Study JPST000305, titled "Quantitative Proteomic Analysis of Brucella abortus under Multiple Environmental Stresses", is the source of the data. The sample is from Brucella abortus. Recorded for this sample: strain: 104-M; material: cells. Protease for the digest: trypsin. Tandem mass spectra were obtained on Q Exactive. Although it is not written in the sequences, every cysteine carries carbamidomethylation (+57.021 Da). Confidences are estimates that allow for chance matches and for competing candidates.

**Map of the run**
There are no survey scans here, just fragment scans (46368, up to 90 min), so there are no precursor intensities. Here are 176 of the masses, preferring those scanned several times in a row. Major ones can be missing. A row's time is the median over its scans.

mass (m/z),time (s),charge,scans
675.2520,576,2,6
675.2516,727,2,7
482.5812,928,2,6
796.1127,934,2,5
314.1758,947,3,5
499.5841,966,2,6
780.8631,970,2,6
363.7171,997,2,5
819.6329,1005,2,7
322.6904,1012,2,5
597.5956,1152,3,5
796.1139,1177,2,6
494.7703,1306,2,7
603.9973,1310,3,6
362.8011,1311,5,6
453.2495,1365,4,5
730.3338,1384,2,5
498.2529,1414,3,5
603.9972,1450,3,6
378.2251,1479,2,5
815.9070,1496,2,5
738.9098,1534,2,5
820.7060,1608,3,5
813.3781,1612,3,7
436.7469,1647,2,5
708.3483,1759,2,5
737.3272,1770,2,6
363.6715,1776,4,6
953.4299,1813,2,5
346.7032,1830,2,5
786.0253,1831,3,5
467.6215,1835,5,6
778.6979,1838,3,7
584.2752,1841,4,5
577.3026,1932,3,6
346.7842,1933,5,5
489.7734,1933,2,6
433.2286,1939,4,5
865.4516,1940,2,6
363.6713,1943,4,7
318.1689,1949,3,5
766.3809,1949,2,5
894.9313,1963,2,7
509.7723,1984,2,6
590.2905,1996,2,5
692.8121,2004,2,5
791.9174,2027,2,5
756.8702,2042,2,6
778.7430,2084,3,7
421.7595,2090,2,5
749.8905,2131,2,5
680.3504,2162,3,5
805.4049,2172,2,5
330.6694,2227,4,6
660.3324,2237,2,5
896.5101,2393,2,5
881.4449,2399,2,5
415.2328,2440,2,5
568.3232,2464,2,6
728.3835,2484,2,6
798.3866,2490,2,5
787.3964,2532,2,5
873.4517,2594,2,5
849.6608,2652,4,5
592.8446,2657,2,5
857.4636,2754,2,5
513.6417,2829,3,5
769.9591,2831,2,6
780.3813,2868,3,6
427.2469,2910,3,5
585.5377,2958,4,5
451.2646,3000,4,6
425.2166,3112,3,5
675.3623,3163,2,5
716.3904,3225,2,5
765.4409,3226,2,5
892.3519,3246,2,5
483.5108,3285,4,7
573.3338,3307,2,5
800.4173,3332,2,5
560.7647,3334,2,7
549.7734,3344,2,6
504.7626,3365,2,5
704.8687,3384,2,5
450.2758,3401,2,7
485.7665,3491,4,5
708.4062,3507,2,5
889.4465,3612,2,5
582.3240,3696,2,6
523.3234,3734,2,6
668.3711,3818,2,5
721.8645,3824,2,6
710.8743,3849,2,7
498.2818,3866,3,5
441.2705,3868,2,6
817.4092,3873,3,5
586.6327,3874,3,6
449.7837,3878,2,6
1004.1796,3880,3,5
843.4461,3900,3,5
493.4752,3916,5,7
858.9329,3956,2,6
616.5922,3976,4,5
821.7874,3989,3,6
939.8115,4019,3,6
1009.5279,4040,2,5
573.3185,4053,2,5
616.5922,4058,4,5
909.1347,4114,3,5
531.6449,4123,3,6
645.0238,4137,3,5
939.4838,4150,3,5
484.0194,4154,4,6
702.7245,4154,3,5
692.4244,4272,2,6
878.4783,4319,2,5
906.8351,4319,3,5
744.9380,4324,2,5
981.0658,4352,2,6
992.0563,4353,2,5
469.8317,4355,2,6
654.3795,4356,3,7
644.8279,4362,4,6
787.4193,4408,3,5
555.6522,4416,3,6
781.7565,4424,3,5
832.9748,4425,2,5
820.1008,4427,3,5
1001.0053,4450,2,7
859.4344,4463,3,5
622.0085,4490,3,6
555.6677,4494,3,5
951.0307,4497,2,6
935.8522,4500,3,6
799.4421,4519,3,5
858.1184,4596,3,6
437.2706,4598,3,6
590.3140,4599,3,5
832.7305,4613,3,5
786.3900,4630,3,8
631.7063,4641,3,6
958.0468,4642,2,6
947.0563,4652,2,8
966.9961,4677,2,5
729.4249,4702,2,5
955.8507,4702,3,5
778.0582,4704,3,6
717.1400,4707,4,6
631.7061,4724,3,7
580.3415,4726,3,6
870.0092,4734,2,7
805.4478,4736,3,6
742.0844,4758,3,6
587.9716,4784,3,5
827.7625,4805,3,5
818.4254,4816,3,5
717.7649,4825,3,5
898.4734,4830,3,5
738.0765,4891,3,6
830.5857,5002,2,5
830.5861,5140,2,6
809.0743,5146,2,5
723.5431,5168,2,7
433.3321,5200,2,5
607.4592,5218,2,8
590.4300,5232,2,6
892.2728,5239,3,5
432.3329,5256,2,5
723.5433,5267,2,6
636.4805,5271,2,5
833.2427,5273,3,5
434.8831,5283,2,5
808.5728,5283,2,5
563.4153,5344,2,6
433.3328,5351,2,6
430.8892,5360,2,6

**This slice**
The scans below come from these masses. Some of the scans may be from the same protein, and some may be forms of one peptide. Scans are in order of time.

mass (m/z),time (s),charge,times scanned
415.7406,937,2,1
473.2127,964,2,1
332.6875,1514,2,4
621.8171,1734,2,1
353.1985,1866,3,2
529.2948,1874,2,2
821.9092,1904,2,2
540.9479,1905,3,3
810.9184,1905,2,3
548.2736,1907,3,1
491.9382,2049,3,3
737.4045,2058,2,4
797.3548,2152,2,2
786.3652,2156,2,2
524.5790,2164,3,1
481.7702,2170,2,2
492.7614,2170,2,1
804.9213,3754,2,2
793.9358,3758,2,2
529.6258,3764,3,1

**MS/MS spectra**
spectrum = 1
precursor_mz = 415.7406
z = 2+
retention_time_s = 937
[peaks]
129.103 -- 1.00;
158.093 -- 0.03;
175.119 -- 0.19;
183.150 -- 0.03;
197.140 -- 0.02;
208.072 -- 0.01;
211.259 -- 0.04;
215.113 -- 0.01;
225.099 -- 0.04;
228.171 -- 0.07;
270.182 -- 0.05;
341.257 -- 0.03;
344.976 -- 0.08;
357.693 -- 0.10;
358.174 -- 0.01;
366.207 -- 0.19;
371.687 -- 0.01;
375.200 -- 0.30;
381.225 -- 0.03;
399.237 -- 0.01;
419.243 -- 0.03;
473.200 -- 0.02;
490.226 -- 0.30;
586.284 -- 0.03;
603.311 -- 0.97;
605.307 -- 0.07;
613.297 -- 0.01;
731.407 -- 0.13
Leading candidate: VKLDAER (99%)
Fragment matches: {"158.093": "y1-17", "175.119": "y1", "228.171": "b2", "341.257": "b3", "357.693": "y6-17^2", "358.174": "y3-17", "366.207": "y6^2", "375.200": "y3", "473.200": "y4-17", "490.226": "y4", "586.284": "y5-17", "603.311": "y5", "731.407": "y6"}

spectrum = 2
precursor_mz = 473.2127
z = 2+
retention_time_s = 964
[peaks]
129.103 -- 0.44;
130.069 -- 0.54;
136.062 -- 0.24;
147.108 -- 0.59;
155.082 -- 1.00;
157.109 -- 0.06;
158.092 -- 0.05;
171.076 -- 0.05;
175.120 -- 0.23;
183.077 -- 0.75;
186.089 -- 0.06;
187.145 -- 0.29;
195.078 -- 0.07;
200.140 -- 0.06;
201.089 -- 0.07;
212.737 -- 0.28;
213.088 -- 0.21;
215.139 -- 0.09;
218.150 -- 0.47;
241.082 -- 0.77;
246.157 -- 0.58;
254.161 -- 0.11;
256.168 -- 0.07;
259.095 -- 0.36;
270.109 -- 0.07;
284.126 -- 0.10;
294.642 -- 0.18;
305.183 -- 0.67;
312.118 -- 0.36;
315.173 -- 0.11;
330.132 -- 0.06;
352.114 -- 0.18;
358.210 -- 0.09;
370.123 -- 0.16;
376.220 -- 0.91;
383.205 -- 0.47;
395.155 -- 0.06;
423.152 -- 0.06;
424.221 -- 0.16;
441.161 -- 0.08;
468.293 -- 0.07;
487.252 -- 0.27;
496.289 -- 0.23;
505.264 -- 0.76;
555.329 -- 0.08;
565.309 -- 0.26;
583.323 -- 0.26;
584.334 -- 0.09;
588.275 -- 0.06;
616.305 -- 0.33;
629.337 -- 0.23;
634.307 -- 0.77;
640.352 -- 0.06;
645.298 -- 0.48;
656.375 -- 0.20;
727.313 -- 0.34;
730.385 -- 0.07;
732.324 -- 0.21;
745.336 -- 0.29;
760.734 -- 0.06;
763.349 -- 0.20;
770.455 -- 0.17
Leading candidate: [Gln->pyro-Glu]-QAEEEASAK (99%)
Fragment matches: {"129.103": "y1-18", "155.082": "a2", "183.077": "b2", "200.140": "y2-18", "201.089": "AE internal", "218.150": "y2", "241.082": "EE-18 internal", "259.095": "EE internal", "284.126": "a3", "305.183": "y3", "312.118": "b3", "330.132": "AEE internal", "358.210": "y4-18", "376.220": "y4", "423.152": "b4-18", "441.161": "b4", "487.252": "y5-18", "505.264": "y5", "634.307": "y6", "745.336": "y7-18", "763.349": "y7"}

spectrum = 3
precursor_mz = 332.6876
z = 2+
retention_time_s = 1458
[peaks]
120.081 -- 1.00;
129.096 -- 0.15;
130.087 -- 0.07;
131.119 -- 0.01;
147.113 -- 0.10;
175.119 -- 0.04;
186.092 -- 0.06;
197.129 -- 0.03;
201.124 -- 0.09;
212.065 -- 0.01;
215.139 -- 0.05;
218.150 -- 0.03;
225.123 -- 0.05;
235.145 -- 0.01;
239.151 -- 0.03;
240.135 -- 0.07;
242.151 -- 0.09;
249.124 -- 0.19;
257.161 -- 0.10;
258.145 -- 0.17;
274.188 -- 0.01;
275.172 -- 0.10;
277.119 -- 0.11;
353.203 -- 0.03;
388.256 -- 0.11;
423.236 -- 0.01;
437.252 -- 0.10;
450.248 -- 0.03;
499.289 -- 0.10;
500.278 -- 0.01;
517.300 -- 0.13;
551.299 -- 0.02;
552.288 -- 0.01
Leading candidate: no confident match

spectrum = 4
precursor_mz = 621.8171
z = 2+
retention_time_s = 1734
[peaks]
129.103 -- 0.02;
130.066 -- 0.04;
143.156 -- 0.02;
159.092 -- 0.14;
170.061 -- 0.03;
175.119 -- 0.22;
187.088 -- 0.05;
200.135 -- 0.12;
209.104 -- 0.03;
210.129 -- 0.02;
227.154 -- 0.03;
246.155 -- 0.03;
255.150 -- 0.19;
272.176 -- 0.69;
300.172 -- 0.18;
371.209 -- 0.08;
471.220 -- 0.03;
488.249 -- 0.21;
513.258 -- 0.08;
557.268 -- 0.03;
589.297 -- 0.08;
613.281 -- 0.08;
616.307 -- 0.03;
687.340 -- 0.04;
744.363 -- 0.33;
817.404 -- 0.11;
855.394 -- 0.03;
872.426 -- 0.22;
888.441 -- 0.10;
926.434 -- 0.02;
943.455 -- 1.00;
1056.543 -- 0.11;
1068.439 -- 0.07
Leading candidate: WIAQGAQPTDR (99%)
Fragment matches: {"159.092": "imm W", "175.119": "y1", "272.176": "a2", "300.172": "b2", "371.209": "b3", "471.220": "y4-17", "488.249": "y4", "616.307": "y5", "687.340": "y6", "744.363": "y7", "855.394": "y8-17", "872.426": "y8", "926.434": "y9-17", "943.455": "y9", "1056.543": "y10"}

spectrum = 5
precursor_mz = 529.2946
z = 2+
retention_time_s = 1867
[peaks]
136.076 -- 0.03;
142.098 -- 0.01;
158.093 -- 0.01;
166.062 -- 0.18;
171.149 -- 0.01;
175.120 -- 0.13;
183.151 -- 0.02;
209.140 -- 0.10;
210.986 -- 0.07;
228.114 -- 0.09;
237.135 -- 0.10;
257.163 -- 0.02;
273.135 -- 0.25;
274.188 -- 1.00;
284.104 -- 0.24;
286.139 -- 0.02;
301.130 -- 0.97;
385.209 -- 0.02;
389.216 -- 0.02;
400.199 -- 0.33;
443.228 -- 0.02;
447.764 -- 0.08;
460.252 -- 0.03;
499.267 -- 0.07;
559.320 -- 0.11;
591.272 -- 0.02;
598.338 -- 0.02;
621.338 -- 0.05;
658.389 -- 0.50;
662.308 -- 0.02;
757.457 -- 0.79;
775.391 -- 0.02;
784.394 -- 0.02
Leading candidate: YHVVVADVR (99%)
Fragment matches: {"136.076": "imm Y", "158.093": "y1-17", "175.120": "y1", "209.140": "HV-28 internal", "237.135": "HV internal", "257.163": "y2-17", "273.135": "a2", "274.188": "y2", "286.139": "VAD internal", "301.130": "b2", "385.209": "VVAD internal", "389.216": "y3", "400.199": "b3", "443.228": "y4-17", "447.764": "y8^2", "460.252": "y4", "499.267": "b4", "559.320": "y5", "598.338": "b5", "658.389": "y6", "757.457": "y7", "784.394": "b7"}

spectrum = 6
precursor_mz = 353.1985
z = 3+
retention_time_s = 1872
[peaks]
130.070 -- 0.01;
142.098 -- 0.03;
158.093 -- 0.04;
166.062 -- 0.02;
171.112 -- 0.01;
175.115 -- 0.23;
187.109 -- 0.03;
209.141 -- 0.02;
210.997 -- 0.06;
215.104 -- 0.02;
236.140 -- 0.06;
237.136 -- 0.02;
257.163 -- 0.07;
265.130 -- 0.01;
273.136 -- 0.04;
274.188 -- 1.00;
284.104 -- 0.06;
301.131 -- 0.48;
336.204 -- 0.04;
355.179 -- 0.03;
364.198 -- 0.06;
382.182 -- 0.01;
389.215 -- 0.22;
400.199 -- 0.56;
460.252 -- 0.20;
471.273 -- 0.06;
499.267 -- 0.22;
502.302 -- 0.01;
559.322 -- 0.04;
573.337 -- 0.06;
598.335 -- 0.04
Same neutral mass as scan 5, in a different charge state and at about the same time. The peaks in common include scan 5's b2, b3, b4, b5, y2, y3, y4 and y5.
Leading candidate: YHVVVADVR (99%)
Fragment matches: {"158.093": "y1-17", "171.112": "VA internal", "187.109": "DV-28 internal", "209.141": "HV-28 internal", "215.104": "DV internal", "237.136": "HV internal", "257.163": "y2-17", "273.136": "a2", "274.188": "y2", "301.131": "b2", "336.204": "HVV internal", "389.215": "y3", "400.199": "b3", "460.252": "y4", "471.273": "a4", "499.267": "b4", "559.322": "y5", "598.335": "b5"}

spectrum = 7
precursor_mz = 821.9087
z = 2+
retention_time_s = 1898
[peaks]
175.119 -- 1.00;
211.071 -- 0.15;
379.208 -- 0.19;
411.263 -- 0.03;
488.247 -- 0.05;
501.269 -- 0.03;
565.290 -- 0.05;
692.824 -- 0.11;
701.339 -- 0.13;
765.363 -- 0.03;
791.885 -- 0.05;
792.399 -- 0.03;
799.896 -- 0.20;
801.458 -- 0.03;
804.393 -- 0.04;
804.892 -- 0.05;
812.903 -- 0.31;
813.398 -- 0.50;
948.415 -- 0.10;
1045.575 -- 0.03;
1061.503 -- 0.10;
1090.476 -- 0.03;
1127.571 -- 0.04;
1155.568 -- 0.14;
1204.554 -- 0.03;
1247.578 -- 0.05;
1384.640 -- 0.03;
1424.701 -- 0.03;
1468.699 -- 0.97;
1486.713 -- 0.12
Leading candidate: unknown

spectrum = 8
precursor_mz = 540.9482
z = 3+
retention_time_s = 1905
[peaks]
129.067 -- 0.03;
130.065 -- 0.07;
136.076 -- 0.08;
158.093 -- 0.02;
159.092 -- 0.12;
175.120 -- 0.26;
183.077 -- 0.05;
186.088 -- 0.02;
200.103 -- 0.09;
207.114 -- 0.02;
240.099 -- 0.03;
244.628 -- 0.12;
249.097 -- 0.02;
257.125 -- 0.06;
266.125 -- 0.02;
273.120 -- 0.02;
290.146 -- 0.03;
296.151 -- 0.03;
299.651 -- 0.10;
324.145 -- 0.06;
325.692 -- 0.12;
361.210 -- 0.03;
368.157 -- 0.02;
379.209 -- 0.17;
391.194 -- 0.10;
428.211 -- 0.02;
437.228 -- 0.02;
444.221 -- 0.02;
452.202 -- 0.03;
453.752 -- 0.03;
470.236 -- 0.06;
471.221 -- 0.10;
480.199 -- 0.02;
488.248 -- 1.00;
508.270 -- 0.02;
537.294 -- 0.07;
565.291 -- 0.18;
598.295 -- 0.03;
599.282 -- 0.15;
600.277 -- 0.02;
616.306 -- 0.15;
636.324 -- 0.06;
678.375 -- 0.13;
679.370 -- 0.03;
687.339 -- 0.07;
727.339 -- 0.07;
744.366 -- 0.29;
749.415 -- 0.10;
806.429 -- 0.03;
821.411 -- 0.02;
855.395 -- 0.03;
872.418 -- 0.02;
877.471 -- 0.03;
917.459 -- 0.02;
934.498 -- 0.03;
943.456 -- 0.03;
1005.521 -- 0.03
Relative to scan 4, the neutral mass is about 378.20 Da heavier. Recurring here: that scan's y1, y4, y5, y6, y7, y8 and y9. Moved by the same mass: scan 4's b2 to 678.375 (b5 here), b3 to 749.415 (b6 here).
Leading candidate: IQHWIAQGAQPTDR (99%)
Fragment matches: {"129.067": "GA internal", "158.093": "y1-17", "159.092": "imm W", "175.120": "y1", "186.088": "QG internal", "200.103": "AQ internal", "244.628": "y4^2", "257.125": "AQG internal", "266.125": "QH internal", "273.120": "y2-17", "290.146": "y2", "296.151": "HW-28 internal", "299.651": "y5-18^2", "324.145": "HW internal", "379.209": "b3", "391.194": "y3", "437.228": "HWI internal", "452.202": "QHW internal", "470.236": "y4-18", "471.221": "y4-17", "488.248": "y4", "508.270": "HWIA internal", "537.294": "a4", "565.291": "b4", "598.295": "y5-18", "599.282": "y5-17", "616.306": "y5", "678.375": "b5", "687.339": "y6", "727.339": "y7-17", "744.366": "y7", "749.415": "b6", "855.395": "y8-17", "872.418": "y8", "877.471": "b7", "917.459": "b8-17", "934.498": "b8", "943.456": "y9", "1005.521": "b9"}

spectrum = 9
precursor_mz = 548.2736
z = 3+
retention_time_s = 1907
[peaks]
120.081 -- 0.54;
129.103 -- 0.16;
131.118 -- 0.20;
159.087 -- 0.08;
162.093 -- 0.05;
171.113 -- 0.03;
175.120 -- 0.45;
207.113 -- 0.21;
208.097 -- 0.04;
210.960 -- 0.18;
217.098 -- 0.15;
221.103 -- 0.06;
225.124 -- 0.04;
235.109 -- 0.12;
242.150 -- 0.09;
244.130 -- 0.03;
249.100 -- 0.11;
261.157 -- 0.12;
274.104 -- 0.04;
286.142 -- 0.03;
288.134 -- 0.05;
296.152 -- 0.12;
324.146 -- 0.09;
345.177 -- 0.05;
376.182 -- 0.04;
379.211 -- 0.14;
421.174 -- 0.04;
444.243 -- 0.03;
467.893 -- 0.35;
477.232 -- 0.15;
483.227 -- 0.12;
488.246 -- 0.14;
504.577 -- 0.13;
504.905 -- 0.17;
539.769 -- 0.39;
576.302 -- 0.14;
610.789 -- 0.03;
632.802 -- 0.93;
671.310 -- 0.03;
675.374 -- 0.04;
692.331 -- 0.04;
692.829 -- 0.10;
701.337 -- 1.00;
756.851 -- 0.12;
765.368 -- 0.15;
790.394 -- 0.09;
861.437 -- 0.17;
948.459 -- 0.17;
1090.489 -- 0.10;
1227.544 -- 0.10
Leading candidate: no peptide assigned

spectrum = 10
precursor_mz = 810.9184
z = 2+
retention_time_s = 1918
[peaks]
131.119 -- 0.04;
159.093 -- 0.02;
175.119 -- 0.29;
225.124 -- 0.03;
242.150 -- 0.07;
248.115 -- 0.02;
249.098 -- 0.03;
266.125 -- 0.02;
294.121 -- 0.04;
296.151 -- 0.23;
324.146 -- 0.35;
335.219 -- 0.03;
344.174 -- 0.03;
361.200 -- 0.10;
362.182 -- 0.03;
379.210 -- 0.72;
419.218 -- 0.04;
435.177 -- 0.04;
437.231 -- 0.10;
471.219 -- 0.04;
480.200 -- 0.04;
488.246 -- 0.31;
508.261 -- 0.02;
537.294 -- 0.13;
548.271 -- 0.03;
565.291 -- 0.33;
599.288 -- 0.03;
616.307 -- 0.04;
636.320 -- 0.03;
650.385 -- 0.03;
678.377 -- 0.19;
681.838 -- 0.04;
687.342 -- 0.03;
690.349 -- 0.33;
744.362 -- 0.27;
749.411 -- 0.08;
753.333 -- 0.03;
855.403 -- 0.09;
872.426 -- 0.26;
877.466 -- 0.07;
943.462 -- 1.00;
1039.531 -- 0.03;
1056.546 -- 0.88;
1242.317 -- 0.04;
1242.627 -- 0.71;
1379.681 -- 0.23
Same neutral mass as scan 8, in a different charge state and at about the same time. Shared peaks include scan 8's b7, y1, y4, y5, y6, y7, y8 and y9.
Leading candidate: IQHWIAQGAQPTDR (99%)
Fragment matches: {"159.093": "imm W", "175.119": "y1", "225.124": "b2-17", "242.150": "b2", "266.125": "QH internal", "296.151": "HW-28 internal", "324.146": "HW internal", "361.200": "b3-18", "362.182": "b3-17", "379.210": "b3", "437.231": "HWI internal", "471.219": "y4-17", "488.246": "y4", "537.294": "a4", "565.291": "b4", "616.307": "y5", "678.377": "b5", "681.838": "y12-17^2", "687.342": "y6", "690.349": "y12^2", "744.362": "y7", "749.411": "b6", "855.403": "y8-17", "872.426": "y8", "877.466": "b7", "943.462": "y9", "1039.531": "y10-17", "1056.546": "y10", "1242.627": "y11", "1379.681": "y12"}

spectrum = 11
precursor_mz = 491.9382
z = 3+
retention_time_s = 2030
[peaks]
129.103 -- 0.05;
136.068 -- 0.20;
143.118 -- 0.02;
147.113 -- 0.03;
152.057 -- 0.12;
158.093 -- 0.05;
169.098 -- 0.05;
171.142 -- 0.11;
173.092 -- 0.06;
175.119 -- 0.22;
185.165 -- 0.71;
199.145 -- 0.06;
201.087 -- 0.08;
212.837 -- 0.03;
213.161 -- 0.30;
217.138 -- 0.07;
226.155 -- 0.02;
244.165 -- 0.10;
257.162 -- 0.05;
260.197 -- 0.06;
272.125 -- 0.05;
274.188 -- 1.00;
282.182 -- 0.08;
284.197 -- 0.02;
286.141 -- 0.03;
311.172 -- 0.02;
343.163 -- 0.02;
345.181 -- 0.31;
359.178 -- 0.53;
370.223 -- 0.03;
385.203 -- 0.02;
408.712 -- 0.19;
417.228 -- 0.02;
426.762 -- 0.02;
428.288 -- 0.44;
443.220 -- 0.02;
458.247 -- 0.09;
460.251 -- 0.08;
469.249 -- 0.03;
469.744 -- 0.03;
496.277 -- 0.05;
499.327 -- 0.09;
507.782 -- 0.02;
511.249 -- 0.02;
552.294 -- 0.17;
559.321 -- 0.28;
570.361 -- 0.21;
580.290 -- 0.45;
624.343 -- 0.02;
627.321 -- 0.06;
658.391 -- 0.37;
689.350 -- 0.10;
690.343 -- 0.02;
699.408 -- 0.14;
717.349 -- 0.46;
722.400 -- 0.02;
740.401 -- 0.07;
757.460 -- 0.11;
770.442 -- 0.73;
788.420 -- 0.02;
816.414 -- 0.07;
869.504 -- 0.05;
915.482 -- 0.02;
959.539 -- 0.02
Compared with scan 5, this peptide measures about 416.22 Da heavier. The peaks in common include that scan's y1, y2, y4, y5, y6 and y7. Shifted by that mass: that scan's b2 to 717.349 (b5 here), b3 to 816.414 (b6 here), b4 to 915.482 (b7 here).
Leading candidate: RPYYHVVVADVR (99%)
Fragment matches: {"158.093": "y1-17", "175.119": "y1", "199.145": "VV internal", "257.162": "y2-17", "274.188": "y2", "286.141": "VAD internal", "359.178": "b5^2", "408.712": "b6^2", "417.228": "b3", "458.247": "b7^2", "460.251": "y4", "507.782": "b8^2", "552.294": "a4", "559.321": "y5", "580.290": "b4", "658.391": "y6", "689.350": "a5", "717.349": "b5", "757.460": "y7", "788.420": "a6", "816.414": "b6", "915.482": "b7"}
Likely interfering peptide: LVAEAAPALK (2+), giving y1 147.113, b2 213.161, y2 260.197, b3 284.197, y4 428.288, y5 499.327, y6 570.361, y7 699.408, y8 770.442

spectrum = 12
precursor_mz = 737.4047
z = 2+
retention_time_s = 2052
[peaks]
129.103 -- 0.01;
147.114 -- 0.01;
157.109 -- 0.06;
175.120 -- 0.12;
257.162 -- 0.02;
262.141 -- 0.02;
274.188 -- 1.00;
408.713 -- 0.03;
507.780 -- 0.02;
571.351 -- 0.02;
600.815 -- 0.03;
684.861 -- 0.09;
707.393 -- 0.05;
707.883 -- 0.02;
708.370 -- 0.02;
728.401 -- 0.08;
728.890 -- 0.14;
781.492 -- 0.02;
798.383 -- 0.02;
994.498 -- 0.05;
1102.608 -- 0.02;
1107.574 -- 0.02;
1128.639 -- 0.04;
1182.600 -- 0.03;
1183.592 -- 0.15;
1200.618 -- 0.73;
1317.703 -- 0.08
Same neutral mass as scan 11, at another charge and at about the same time. The peaks in common include that scan's b6^2, b8^2, y1 and y2.
Leading candidate: RPYYHVVVADVR (90%)
Fragment matches: {"157.109": "y1-18", "175.120": "y1", "257.162": "y2-17", "274.188": "y2", "408.713": "b6^2", "507.780": "b8^2", "600.815": "b10^2", "728.401": "prec-18^2", "728.890": "prec-17^2", "1182.600": "b10-18", "1183.592": "b10-17", "1200.618": "b10", "1317.703": "y11"}

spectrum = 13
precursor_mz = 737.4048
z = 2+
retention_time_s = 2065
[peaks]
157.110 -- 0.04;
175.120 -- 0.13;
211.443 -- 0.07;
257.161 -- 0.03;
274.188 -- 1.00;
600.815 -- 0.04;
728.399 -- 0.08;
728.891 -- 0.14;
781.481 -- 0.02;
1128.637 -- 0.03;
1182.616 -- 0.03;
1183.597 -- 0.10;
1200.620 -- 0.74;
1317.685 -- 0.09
Same precursor as scan 12 and at about the same time. The peaks in common include that scan's b10, b10^2, y1 and y2.
Leading candidate: RPYYHVVVADVR (90%)
Fragment matches: {"157.110": "y1-18", "175.120": "y1", "257.161": "y2-17", "274.188": "y2", "600.815": "b10^2", "728.399": "prec-18^2", "728.891": "prec-17^2", "1182.616": "b10-18", "1183.597": "b10-17", "1200.620": "b10"}

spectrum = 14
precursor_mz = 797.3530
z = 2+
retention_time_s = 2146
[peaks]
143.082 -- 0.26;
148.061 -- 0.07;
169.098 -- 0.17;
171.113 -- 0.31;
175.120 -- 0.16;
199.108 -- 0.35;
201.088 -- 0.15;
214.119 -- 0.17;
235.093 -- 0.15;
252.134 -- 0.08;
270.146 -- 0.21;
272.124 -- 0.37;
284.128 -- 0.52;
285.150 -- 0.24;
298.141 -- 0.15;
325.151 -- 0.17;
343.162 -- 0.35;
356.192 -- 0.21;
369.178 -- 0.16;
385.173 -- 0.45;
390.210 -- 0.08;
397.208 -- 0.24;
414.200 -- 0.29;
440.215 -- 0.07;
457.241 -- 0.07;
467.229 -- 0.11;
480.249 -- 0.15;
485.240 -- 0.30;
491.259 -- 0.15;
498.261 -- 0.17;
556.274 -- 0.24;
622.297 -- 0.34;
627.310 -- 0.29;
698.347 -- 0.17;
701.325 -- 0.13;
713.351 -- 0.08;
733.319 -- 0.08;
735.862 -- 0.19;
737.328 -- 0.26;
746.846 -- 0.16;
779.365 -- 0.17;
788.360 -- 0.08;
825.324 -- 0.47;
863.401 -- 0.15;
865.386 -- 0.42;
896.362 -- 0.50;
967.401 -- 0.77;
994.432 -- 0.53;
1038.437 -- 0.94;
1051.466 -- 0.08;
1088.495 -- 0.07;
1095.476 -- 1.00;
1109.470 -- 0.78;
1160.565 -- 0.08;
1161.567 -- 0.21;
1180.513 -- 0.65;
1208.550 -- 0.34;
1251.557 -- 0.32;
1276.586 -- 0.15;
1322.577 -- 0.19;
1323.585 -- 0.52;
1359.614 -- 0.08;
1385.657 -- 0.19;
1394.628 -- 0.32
Leading candidate: AAEAAAAAAAPAEEAASE with a sodium ion in place of a proton (+21.982 Da); the site is not settled (90%)
Fragment matches: {"143.082": "b2", "148.061": "y1", "169.098": "AP internal", "201.088": "AE internal", "214.119": "AAA internal", "235.093": "y2", "272.124": "b3", "298.141": "PAE internal", "325.151": "b4-18", "343.162": "b4", "369.178": "APAE internal", "414.200": "b5", "457.241": "a6", "467.229": "b6-18", "485.240": "b6", "556.274": "b7", "627.310": "b8", "698.347": "b9", "825.324": "y8", "896.362": "y9", "967.401": "y10", "1038.437": "y11", "1109.470": "y12", "1180.513": "y13", "1251.557": "y14", "1322.577": "y15", "1359.614": "b16"}

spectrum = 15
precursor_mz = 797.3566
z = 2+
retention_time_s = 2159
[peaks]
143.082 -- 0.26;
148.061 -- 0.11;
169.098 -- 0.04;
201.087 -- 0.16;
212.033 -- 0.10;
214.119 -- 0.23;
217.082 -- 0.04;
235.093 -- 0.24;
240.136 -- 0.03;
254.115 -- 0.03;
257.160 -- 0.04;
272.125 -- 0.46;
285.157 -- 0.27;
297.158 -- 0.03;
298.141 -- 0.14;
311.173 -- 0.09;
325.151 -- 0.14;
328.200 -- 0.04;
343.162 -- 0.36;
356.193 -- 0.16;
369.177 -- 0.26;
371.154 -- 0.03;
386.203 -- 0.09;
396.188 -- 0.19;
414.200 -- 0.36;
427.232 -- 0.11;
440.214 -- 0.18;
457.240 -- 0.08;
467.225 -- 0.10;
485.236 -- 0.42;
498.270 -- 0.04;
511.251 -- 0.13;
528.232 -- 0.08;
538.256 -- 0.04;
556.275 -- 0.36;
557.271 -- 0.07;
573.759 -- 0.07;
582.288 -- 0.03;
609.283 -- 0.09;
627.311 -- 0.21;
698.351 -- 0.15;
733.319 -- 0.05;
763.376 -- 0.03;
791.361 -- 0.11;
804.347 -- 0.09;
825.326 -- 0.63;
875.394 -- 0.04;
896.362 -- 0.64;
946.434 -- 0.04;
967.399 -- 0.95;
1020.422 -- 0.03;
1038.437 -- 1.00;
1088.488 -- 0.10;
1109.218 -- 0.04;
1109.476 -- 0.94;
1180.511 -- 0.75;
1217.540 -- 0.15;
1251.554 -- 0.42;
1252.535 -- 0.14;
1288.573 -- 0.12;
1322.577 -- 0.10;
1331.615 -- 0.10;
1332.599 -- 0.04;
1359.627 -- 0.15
Same precursor as scan 14 and at about the same time. A modification may sit on another residue here, which would move the fragments between the two sites. Shared peaks include scan 14's y8, y9, y10, y11, y12, y13, y14 and y15.
Leading candidate: AAEAAAAAAAPAEEAASE plus a sodium ion in place of a proton (+21.982 Da), site not determined (90%)
Fragment matches: {"143.082": "b2", "148.061": "y1", "169.098": "AP internal", "201.087": "AE internal", "214.119": "AAA internal", "217.082": "y2-18", "235.093": "y2", "240.136": "AAP internal", "254.115": "b3-18", "272.125": "b3", "285.157": "AAAA internal", "311.173": "AAAP internal", "325.151": "b4-18", "343.162": "b4", "386.203": "a5", "396.188": "b5-18", "414.200": "b5", "457.240": "a6", "467.225": "b6-18", "485.236": "b6", "556.275": "b7", "627.311": "b8", "698.351": "b9", "825.326": "y8", "896.362": "y9", "967.399": "y10", "1020.422": "y11-18", "1038.437": "y11", "1109.476": "y12", "1180.511": "y13", "1217.540": "b14", "1251.554": "y14", "1288.573": "b15", "1322.577": "y15", "1331.615": "a16", "1359.627": "b16"}

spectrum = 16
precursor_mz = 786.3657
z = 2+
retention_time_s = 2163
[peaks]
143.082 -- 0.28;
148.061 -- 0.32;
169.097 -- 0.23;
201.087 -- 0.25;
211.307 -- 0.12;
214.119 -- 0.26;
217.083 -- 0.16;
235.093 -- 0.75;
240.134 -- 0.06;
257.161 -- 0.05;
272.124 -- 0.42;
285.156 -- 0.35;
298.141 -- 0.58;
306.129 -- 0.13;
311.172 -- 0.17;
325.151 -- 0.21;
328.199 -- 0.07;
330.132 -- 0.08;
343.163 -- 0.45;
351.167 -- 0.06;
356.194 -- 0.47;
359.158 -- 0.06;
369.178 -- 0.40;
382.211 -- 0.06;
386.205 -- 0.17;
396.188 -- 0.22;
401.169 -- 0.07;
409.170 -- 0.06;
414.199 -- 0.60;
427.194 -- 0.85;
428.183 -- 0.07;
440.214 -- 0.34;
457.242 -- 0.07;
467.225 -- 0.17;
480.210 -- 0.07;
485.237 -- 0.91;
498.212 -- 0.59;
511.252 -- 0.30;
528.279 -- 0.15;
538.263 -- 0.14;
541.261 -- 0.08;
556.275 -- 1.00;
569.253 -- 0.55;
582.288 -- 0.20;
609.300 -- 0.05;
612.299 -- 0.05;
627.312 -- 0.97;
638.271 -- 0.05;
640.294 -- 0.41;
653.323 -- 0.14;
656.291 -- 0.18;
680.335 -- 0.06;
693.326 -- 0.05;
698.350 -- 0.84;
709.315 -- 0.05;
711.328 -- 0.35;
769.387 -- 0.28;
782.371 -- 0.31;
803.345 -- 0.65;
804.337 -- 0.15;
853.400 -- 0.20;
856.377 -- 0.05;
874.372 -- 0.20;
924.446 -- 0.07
Compared with scan 14, the neutral mass is about 21.97 Da lighter. Shared peaks include that scan's b4, b5, b6, b7, b8, b9, y1 and y2. Shifted by that mass: that scan's y8 to 803.345.
Leading candidate: AAEAAAAAAAPAEEAASE (99%)
Fragment matches: {"143.082": "b2", "148.061": "y1", "169.097": "AP internal", "201.087": "AE internal", "214.119": "AAA internal", "217.083": "y2-18", "235.093": "y2", "240.134": "AAP internal", "272.124": "b3", "285.156": "AAAA internal", "298.141": "PAE internal", "306.129": "y3", "311.172": "AAAP internal", "325.151": "b4-18", "330.132": "AEE internal", "343.163": "b4", "359.158": "y4-18", "369.178": "APAE internal", "386.205": "a5", "396.188": "b5-18", "401.169": "AEEA internal", "414.199": "b5", "457.242": "a6", "467.225": "b6-18", "485.237": "b6", "528.279": "a7", "538.263": "b7-18", "556.275": "b7", "609.300": "b8-18", "627.312": "b8", "680.335": "b9-18", "698.350": "b9", "769.387": "b10", "803.345": "y8", "856.377": "y9-18"}

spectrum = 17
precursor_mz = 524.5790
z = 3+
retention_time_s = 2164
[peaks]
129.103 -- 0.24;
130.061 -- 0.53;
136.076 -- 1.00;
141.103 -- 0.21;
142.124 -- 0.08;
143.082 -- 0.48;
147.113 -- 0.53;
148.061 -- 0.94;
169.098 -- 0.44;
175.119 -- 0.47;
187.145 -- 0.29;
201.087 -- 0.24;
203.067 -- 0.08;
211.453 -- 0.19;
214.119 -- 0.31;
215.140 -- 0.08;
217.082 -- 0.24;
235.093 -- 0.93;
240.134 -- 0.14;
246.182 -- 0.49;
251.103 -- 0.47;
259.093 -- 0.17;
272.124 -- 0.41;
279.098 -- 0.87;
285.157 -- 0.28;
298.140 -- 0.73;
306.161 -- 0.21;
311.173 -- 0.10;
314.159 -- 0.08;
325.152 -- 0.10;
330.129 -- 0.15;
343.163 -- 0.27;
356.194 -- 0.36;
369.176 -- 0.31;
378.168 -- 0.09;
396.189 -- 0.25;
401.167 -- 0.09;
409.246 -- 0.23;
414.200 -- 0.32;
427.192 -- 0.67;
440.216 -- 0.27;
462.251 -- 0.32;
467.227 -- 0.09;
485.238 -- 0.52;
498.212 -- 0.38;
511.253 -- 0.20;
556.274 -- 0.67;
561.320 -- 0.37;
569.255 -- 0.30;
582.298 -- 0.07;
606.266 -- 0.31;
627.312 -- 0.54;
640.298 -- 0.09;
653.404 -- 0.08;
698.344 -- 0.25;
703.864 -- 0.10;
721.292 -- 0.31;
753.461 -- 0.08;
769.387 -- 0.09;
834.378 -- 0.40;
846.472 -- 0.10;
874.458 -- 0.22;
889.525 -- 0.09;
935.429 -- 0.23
The same neutral mass as scan 16, in a different charge state and at about the same time. The peaks in common include scan 16's b5, b6, b7, b8, b9, b10, y1 and y2.
Leading candidate: AAEAAAAAAAPAEEAASE (99%)
Fragment matches: {"143.082": "b2", "148.061": "y1", "214.119": "AAA internal", "217.082": "y2-18", "235.093": "y2", "240.134": "AAP internal", "272.124": "b3", "285.157": "AAAA internal", "298.140": "PAE internal", "311.173": "AAAP internal", "325.152": "b4-18", "330.129": "AEE internal", "343.163": "b4", "369.176": "APAE internal", "396.189": "b5-18", "401.167": "AEEA internal", "414.200": "b5", "467.227": "b6-18", "485.238": "b6", "556.274": "b7", "569.255": "PAEEAA internal", "627.312": "b8", "698.344": "b9", "769.387": "b10"}

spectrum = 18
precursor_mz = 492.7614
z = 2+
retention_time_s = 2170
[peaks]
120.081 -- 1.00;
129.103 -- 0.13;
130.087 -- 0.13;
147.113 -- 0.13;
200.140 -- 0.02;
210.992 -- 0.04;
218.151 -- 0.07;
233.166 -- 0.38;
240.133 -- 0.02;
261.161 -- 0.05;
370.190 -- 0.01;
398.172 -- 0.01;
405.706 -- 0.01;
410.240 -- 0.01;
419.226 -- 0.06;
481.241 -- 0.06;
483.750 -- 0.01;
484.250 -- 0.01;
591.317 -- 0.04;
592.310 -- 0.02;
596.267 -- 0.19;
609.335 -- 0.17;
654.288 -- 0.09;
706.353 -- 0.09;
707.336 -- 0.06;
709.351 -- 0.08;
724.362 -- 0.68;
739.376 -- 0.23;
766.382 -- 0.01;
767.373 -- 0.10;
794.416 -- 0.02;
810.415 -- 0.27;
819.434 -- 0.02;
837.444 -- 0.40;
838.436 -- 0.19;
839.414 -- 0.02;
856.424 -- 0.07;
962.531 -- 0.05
Leading candidate: FLDQAGIAK and a sodium ion in place of a proton (+21.982 Da), position not fixed by the fragments (90%)
Fragment matches: {"120.081": "imm F", "129.103": "y1-18", "130.087": "y1-17", "147.113": "y1", "200.140": "y2-18", "218.151": "y2", "233.166": "a2", "261.161": "b2", "398.172": "b3", "419.226": "y8^2", "484.250": "prec-17^2", "654.288": "b6", "706.353": "y7-18", "707.336": "y7-17", "724.362": "y7", "739.376": "a7", "767.373": "b7", "819.434": "y8-18", "837.444": "y8"}

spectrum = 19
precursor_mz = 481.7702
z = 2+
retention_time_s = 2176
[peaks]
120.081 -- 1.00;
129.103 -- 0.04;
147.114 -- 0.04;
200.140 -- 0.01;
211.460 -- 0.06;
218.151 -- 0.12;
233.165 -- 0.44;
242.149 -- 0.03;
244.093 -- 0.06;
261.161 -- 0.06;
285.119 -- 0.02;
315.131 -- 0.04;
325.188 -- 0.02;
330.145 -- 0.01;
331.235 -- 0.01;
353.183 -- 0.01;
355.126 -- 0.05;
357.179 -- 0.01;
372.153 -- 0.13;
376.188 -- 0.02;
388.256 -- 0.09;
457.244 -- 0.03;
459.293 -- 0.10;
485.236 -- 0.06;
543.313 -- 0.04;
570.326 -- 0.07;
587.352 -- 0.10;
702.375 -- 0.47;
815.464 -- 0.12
Relative to scan 18, this peptide measures about 21.98 Da lighter. Shared peaks include scan 18's b2, y1 and y2. Shifted by that mass: that scan's b3 to 376.188, y7 to 702.375, y8 to 815.464.
Leading candidate: FLDQAGIAK (99%)
Fragment matches: {"120.081": "imm F", "129.103": "y1-18", "147.114": "y1", "200.140": "y2-18", "218.151": "y2", "233.165": "a2", "242.149": "AGI internal", "244.093": "DQ internal", "261.161": "b2", "315.131": "DQA internal", "331.235": "y3", "357.179": "LDQ internal", "372.153": "DQAG internal", "376.188": "b3", "388.256": "y4", "459.293": "y5", "570.326": "y6-17", "587.352": "y6", "702.375": "y7", "815.464": "y8"}

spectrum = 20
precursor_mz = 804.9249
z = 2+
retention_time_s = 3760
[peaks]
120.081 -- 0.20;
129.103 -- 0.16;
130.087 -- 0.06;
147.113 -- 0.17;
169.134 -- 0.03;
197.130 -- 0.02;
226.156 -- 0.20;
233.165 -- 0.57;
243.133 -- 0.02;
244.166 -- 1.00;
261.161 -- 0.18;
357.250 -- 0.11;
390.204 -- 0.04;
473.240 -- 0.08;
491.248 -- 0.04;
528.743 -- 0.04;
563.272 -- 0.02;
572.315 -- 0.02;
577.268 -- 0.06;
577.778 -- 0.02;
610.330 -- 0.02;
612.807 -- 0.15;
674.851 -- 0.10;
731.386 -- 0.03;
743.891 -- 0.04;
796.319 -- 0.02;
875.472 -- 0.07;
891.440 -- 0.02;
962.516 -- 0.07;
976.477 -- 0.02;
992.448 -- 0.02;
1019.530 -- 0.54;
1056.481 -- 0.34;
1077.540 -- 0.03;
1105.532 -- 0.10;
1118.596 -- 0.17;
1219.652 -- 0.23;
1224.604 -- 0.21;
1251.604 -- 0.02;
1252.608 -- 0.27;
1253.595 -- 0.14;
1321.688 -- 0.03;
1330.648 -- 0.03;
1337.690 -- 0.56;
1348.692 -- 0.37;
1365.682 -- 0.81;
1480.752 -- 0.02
Leading candidate: unassigned

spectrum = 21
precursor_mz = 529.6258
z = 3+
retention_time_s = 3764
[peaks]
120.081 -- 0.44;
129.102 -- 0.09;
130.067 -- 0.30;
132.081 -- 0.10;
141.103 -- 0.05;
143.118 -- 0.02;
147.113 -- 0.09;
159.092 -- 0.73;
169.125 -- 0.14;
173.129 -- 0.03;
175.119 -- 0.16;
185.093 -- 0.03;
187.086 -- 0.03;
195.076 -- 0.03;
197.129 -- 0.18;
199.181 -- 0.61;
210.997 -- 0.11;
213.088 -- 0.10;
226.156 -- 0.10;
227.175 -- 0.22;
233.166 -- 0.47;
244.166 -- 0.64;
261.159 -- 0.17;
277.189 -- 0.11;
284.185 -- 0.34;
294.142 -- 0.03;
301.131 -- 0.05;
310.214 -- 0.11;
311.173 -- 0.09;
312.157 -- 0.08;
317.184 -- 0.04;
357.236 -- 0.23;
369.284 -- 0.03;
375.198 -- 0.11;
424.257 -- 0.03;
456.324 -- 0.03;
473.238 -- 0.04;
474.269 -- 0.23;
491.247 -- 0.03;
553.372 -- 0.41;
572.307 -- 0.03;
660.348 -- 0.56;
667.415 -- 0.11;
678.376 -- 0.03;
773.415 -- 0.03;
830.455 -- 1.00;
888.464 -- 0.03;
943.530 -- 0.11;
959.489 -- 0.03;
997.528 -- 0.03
Leading candidate: FIETVGSWNPVLPK (99%)
Fragment matches: {"120.081": "imm F", "129.102": "y1-18", "147.113": "y1", "159.092": "imm W", "226.156": "y2-18", "233.166": "a2", "244.166": "y2", "261.159": "b2", "277.189": "y5^2", "310.214": "PVL internal", "311.173": "NPV internal", "424.257": "NPVL internal", "456.324": "y4", "473.238": "b4-18", "491.247": "b4", "553.372": "y5", "572.307": "b5-18", "667.415": "y6"}
Likely interfering peptide: LLGLWVAER (2+), giving y1 175.119, b2 227.175, y3 375.198, y4 474.269, y5 660.348, y7 830.455

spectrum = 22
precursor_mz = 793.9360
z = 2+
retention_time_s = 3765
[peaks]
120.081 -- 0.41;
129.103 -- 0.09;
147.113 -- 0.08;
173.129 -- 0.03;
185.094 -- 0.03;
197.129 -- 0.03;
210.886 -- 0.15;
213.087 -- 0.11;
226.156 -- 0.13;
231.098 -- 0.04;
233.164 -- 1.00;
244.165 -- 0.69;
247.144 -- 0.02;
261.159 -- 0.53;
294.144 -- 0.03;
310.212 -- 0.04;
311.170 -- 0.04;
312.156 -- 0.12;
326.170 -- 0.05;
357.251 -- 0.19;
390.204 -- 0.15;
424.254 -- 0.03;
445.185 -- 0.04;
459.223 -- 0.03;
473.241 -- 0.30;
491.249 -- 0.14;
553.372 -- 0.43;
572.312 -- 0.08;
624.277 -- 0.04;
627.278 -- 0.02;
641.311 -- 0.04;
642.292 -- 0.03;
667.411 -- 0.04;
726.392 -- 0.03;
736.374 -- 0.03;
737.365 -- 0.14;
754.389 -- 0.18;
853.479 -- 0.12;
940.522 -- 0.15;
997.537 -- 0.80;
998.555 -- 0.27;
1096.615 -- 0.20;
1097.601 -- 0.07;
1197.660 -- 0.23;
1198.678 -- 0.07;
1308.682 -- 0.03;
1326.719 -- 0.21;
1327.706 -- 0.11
Same neutral mass as scan 21, at another charge and at about the same time. Shared peaks include scan 21's b2, b4, y1, y2, y5 and y6.
Leading candidate: FIETVGSWNPVLPK (99%)
Fragment matches: {"120.081": "imm F", "129.103": "y1-18", "147.113": "y1", "197.129": "PV internal", "213.087": "ET-18 internal", "226.156": "y2-18", "231.098": "ET internal", "233.164": "a2", "244.165": "y2", "261.159": "b2", "310.212": "PVL internal", "311.170": "NPV internal", "357.251": "y3", "390.204": "b3", "424.254": "NPVL internal", "445.185": "GSWN internal", "473.241": "b4-18", "491.249": "b4", "553.372": "y5", "572.312": "b5-18", "667.411": "y6", "853.479": "y7", "940.522": "y8", "997.537": "y9", "1096.615": "y10", "1197.660": "y11", "1308.682": "y12-18", "1326.719": "y12"}

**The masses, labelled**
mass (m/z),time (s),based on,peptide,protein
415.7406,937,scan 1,VKLDAER,rpsP
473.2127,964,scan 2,[Gln->pyro-Glu]-QAEEEASAK,rpsP
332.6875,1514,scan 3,unknown,-
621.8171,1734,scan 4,WIAQGAQPTDR,rpsP
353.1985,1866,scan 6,YHVVVADVR,rpsP
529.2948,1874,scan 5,YHVVVADVR,rpsP
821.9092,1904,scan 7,unknown,-
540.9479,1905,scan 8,IQHWIAQGAQPTDR,rpsP
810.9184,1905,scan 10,IQHWIAQGAQPTDR,rpsP
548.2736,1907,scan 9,unknown,-
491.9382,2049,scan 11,RPYYHVVVADVR,rpsP
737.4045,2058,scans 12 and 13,RPYYHVVVADVR,rpsP
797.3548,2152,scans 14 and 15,AAEAAAAAAAPAEEAASE with a sodium ion in place of a proton (+21.982 Da); the site is not settled,rpsP
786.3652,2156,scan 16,AAEAAAAAAAPAEEAASE,rpsP
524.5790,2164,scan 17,AAEAAAAAAAPAEEAASE,rpsP
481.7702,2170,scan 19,FLDQAGIAK,rpsP
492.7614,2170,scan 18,"FLDQAGIAK plus a sodium ion in place of a proton (+21.982 Da), site not determined",rpsP
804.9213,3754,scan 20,unknown,-
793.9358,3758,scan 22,FIETVGSWNPVLPK,rpsP
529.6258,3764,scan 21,FIETVGSWNPVLPK,rpsP

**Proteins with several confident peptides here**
- Scans 1, 2, 4, 5, 6, 8, 10, 11, 12, 13, 14, 15, 16, 17, 18, 19, 21 and 22: 9 peptides of Small ribosomal subunit protein bS16 (rpsP, Q57B65). These scans cover residues 15-26, 33-46, 51-71, 75-83 and 108-134 of its 134 residues.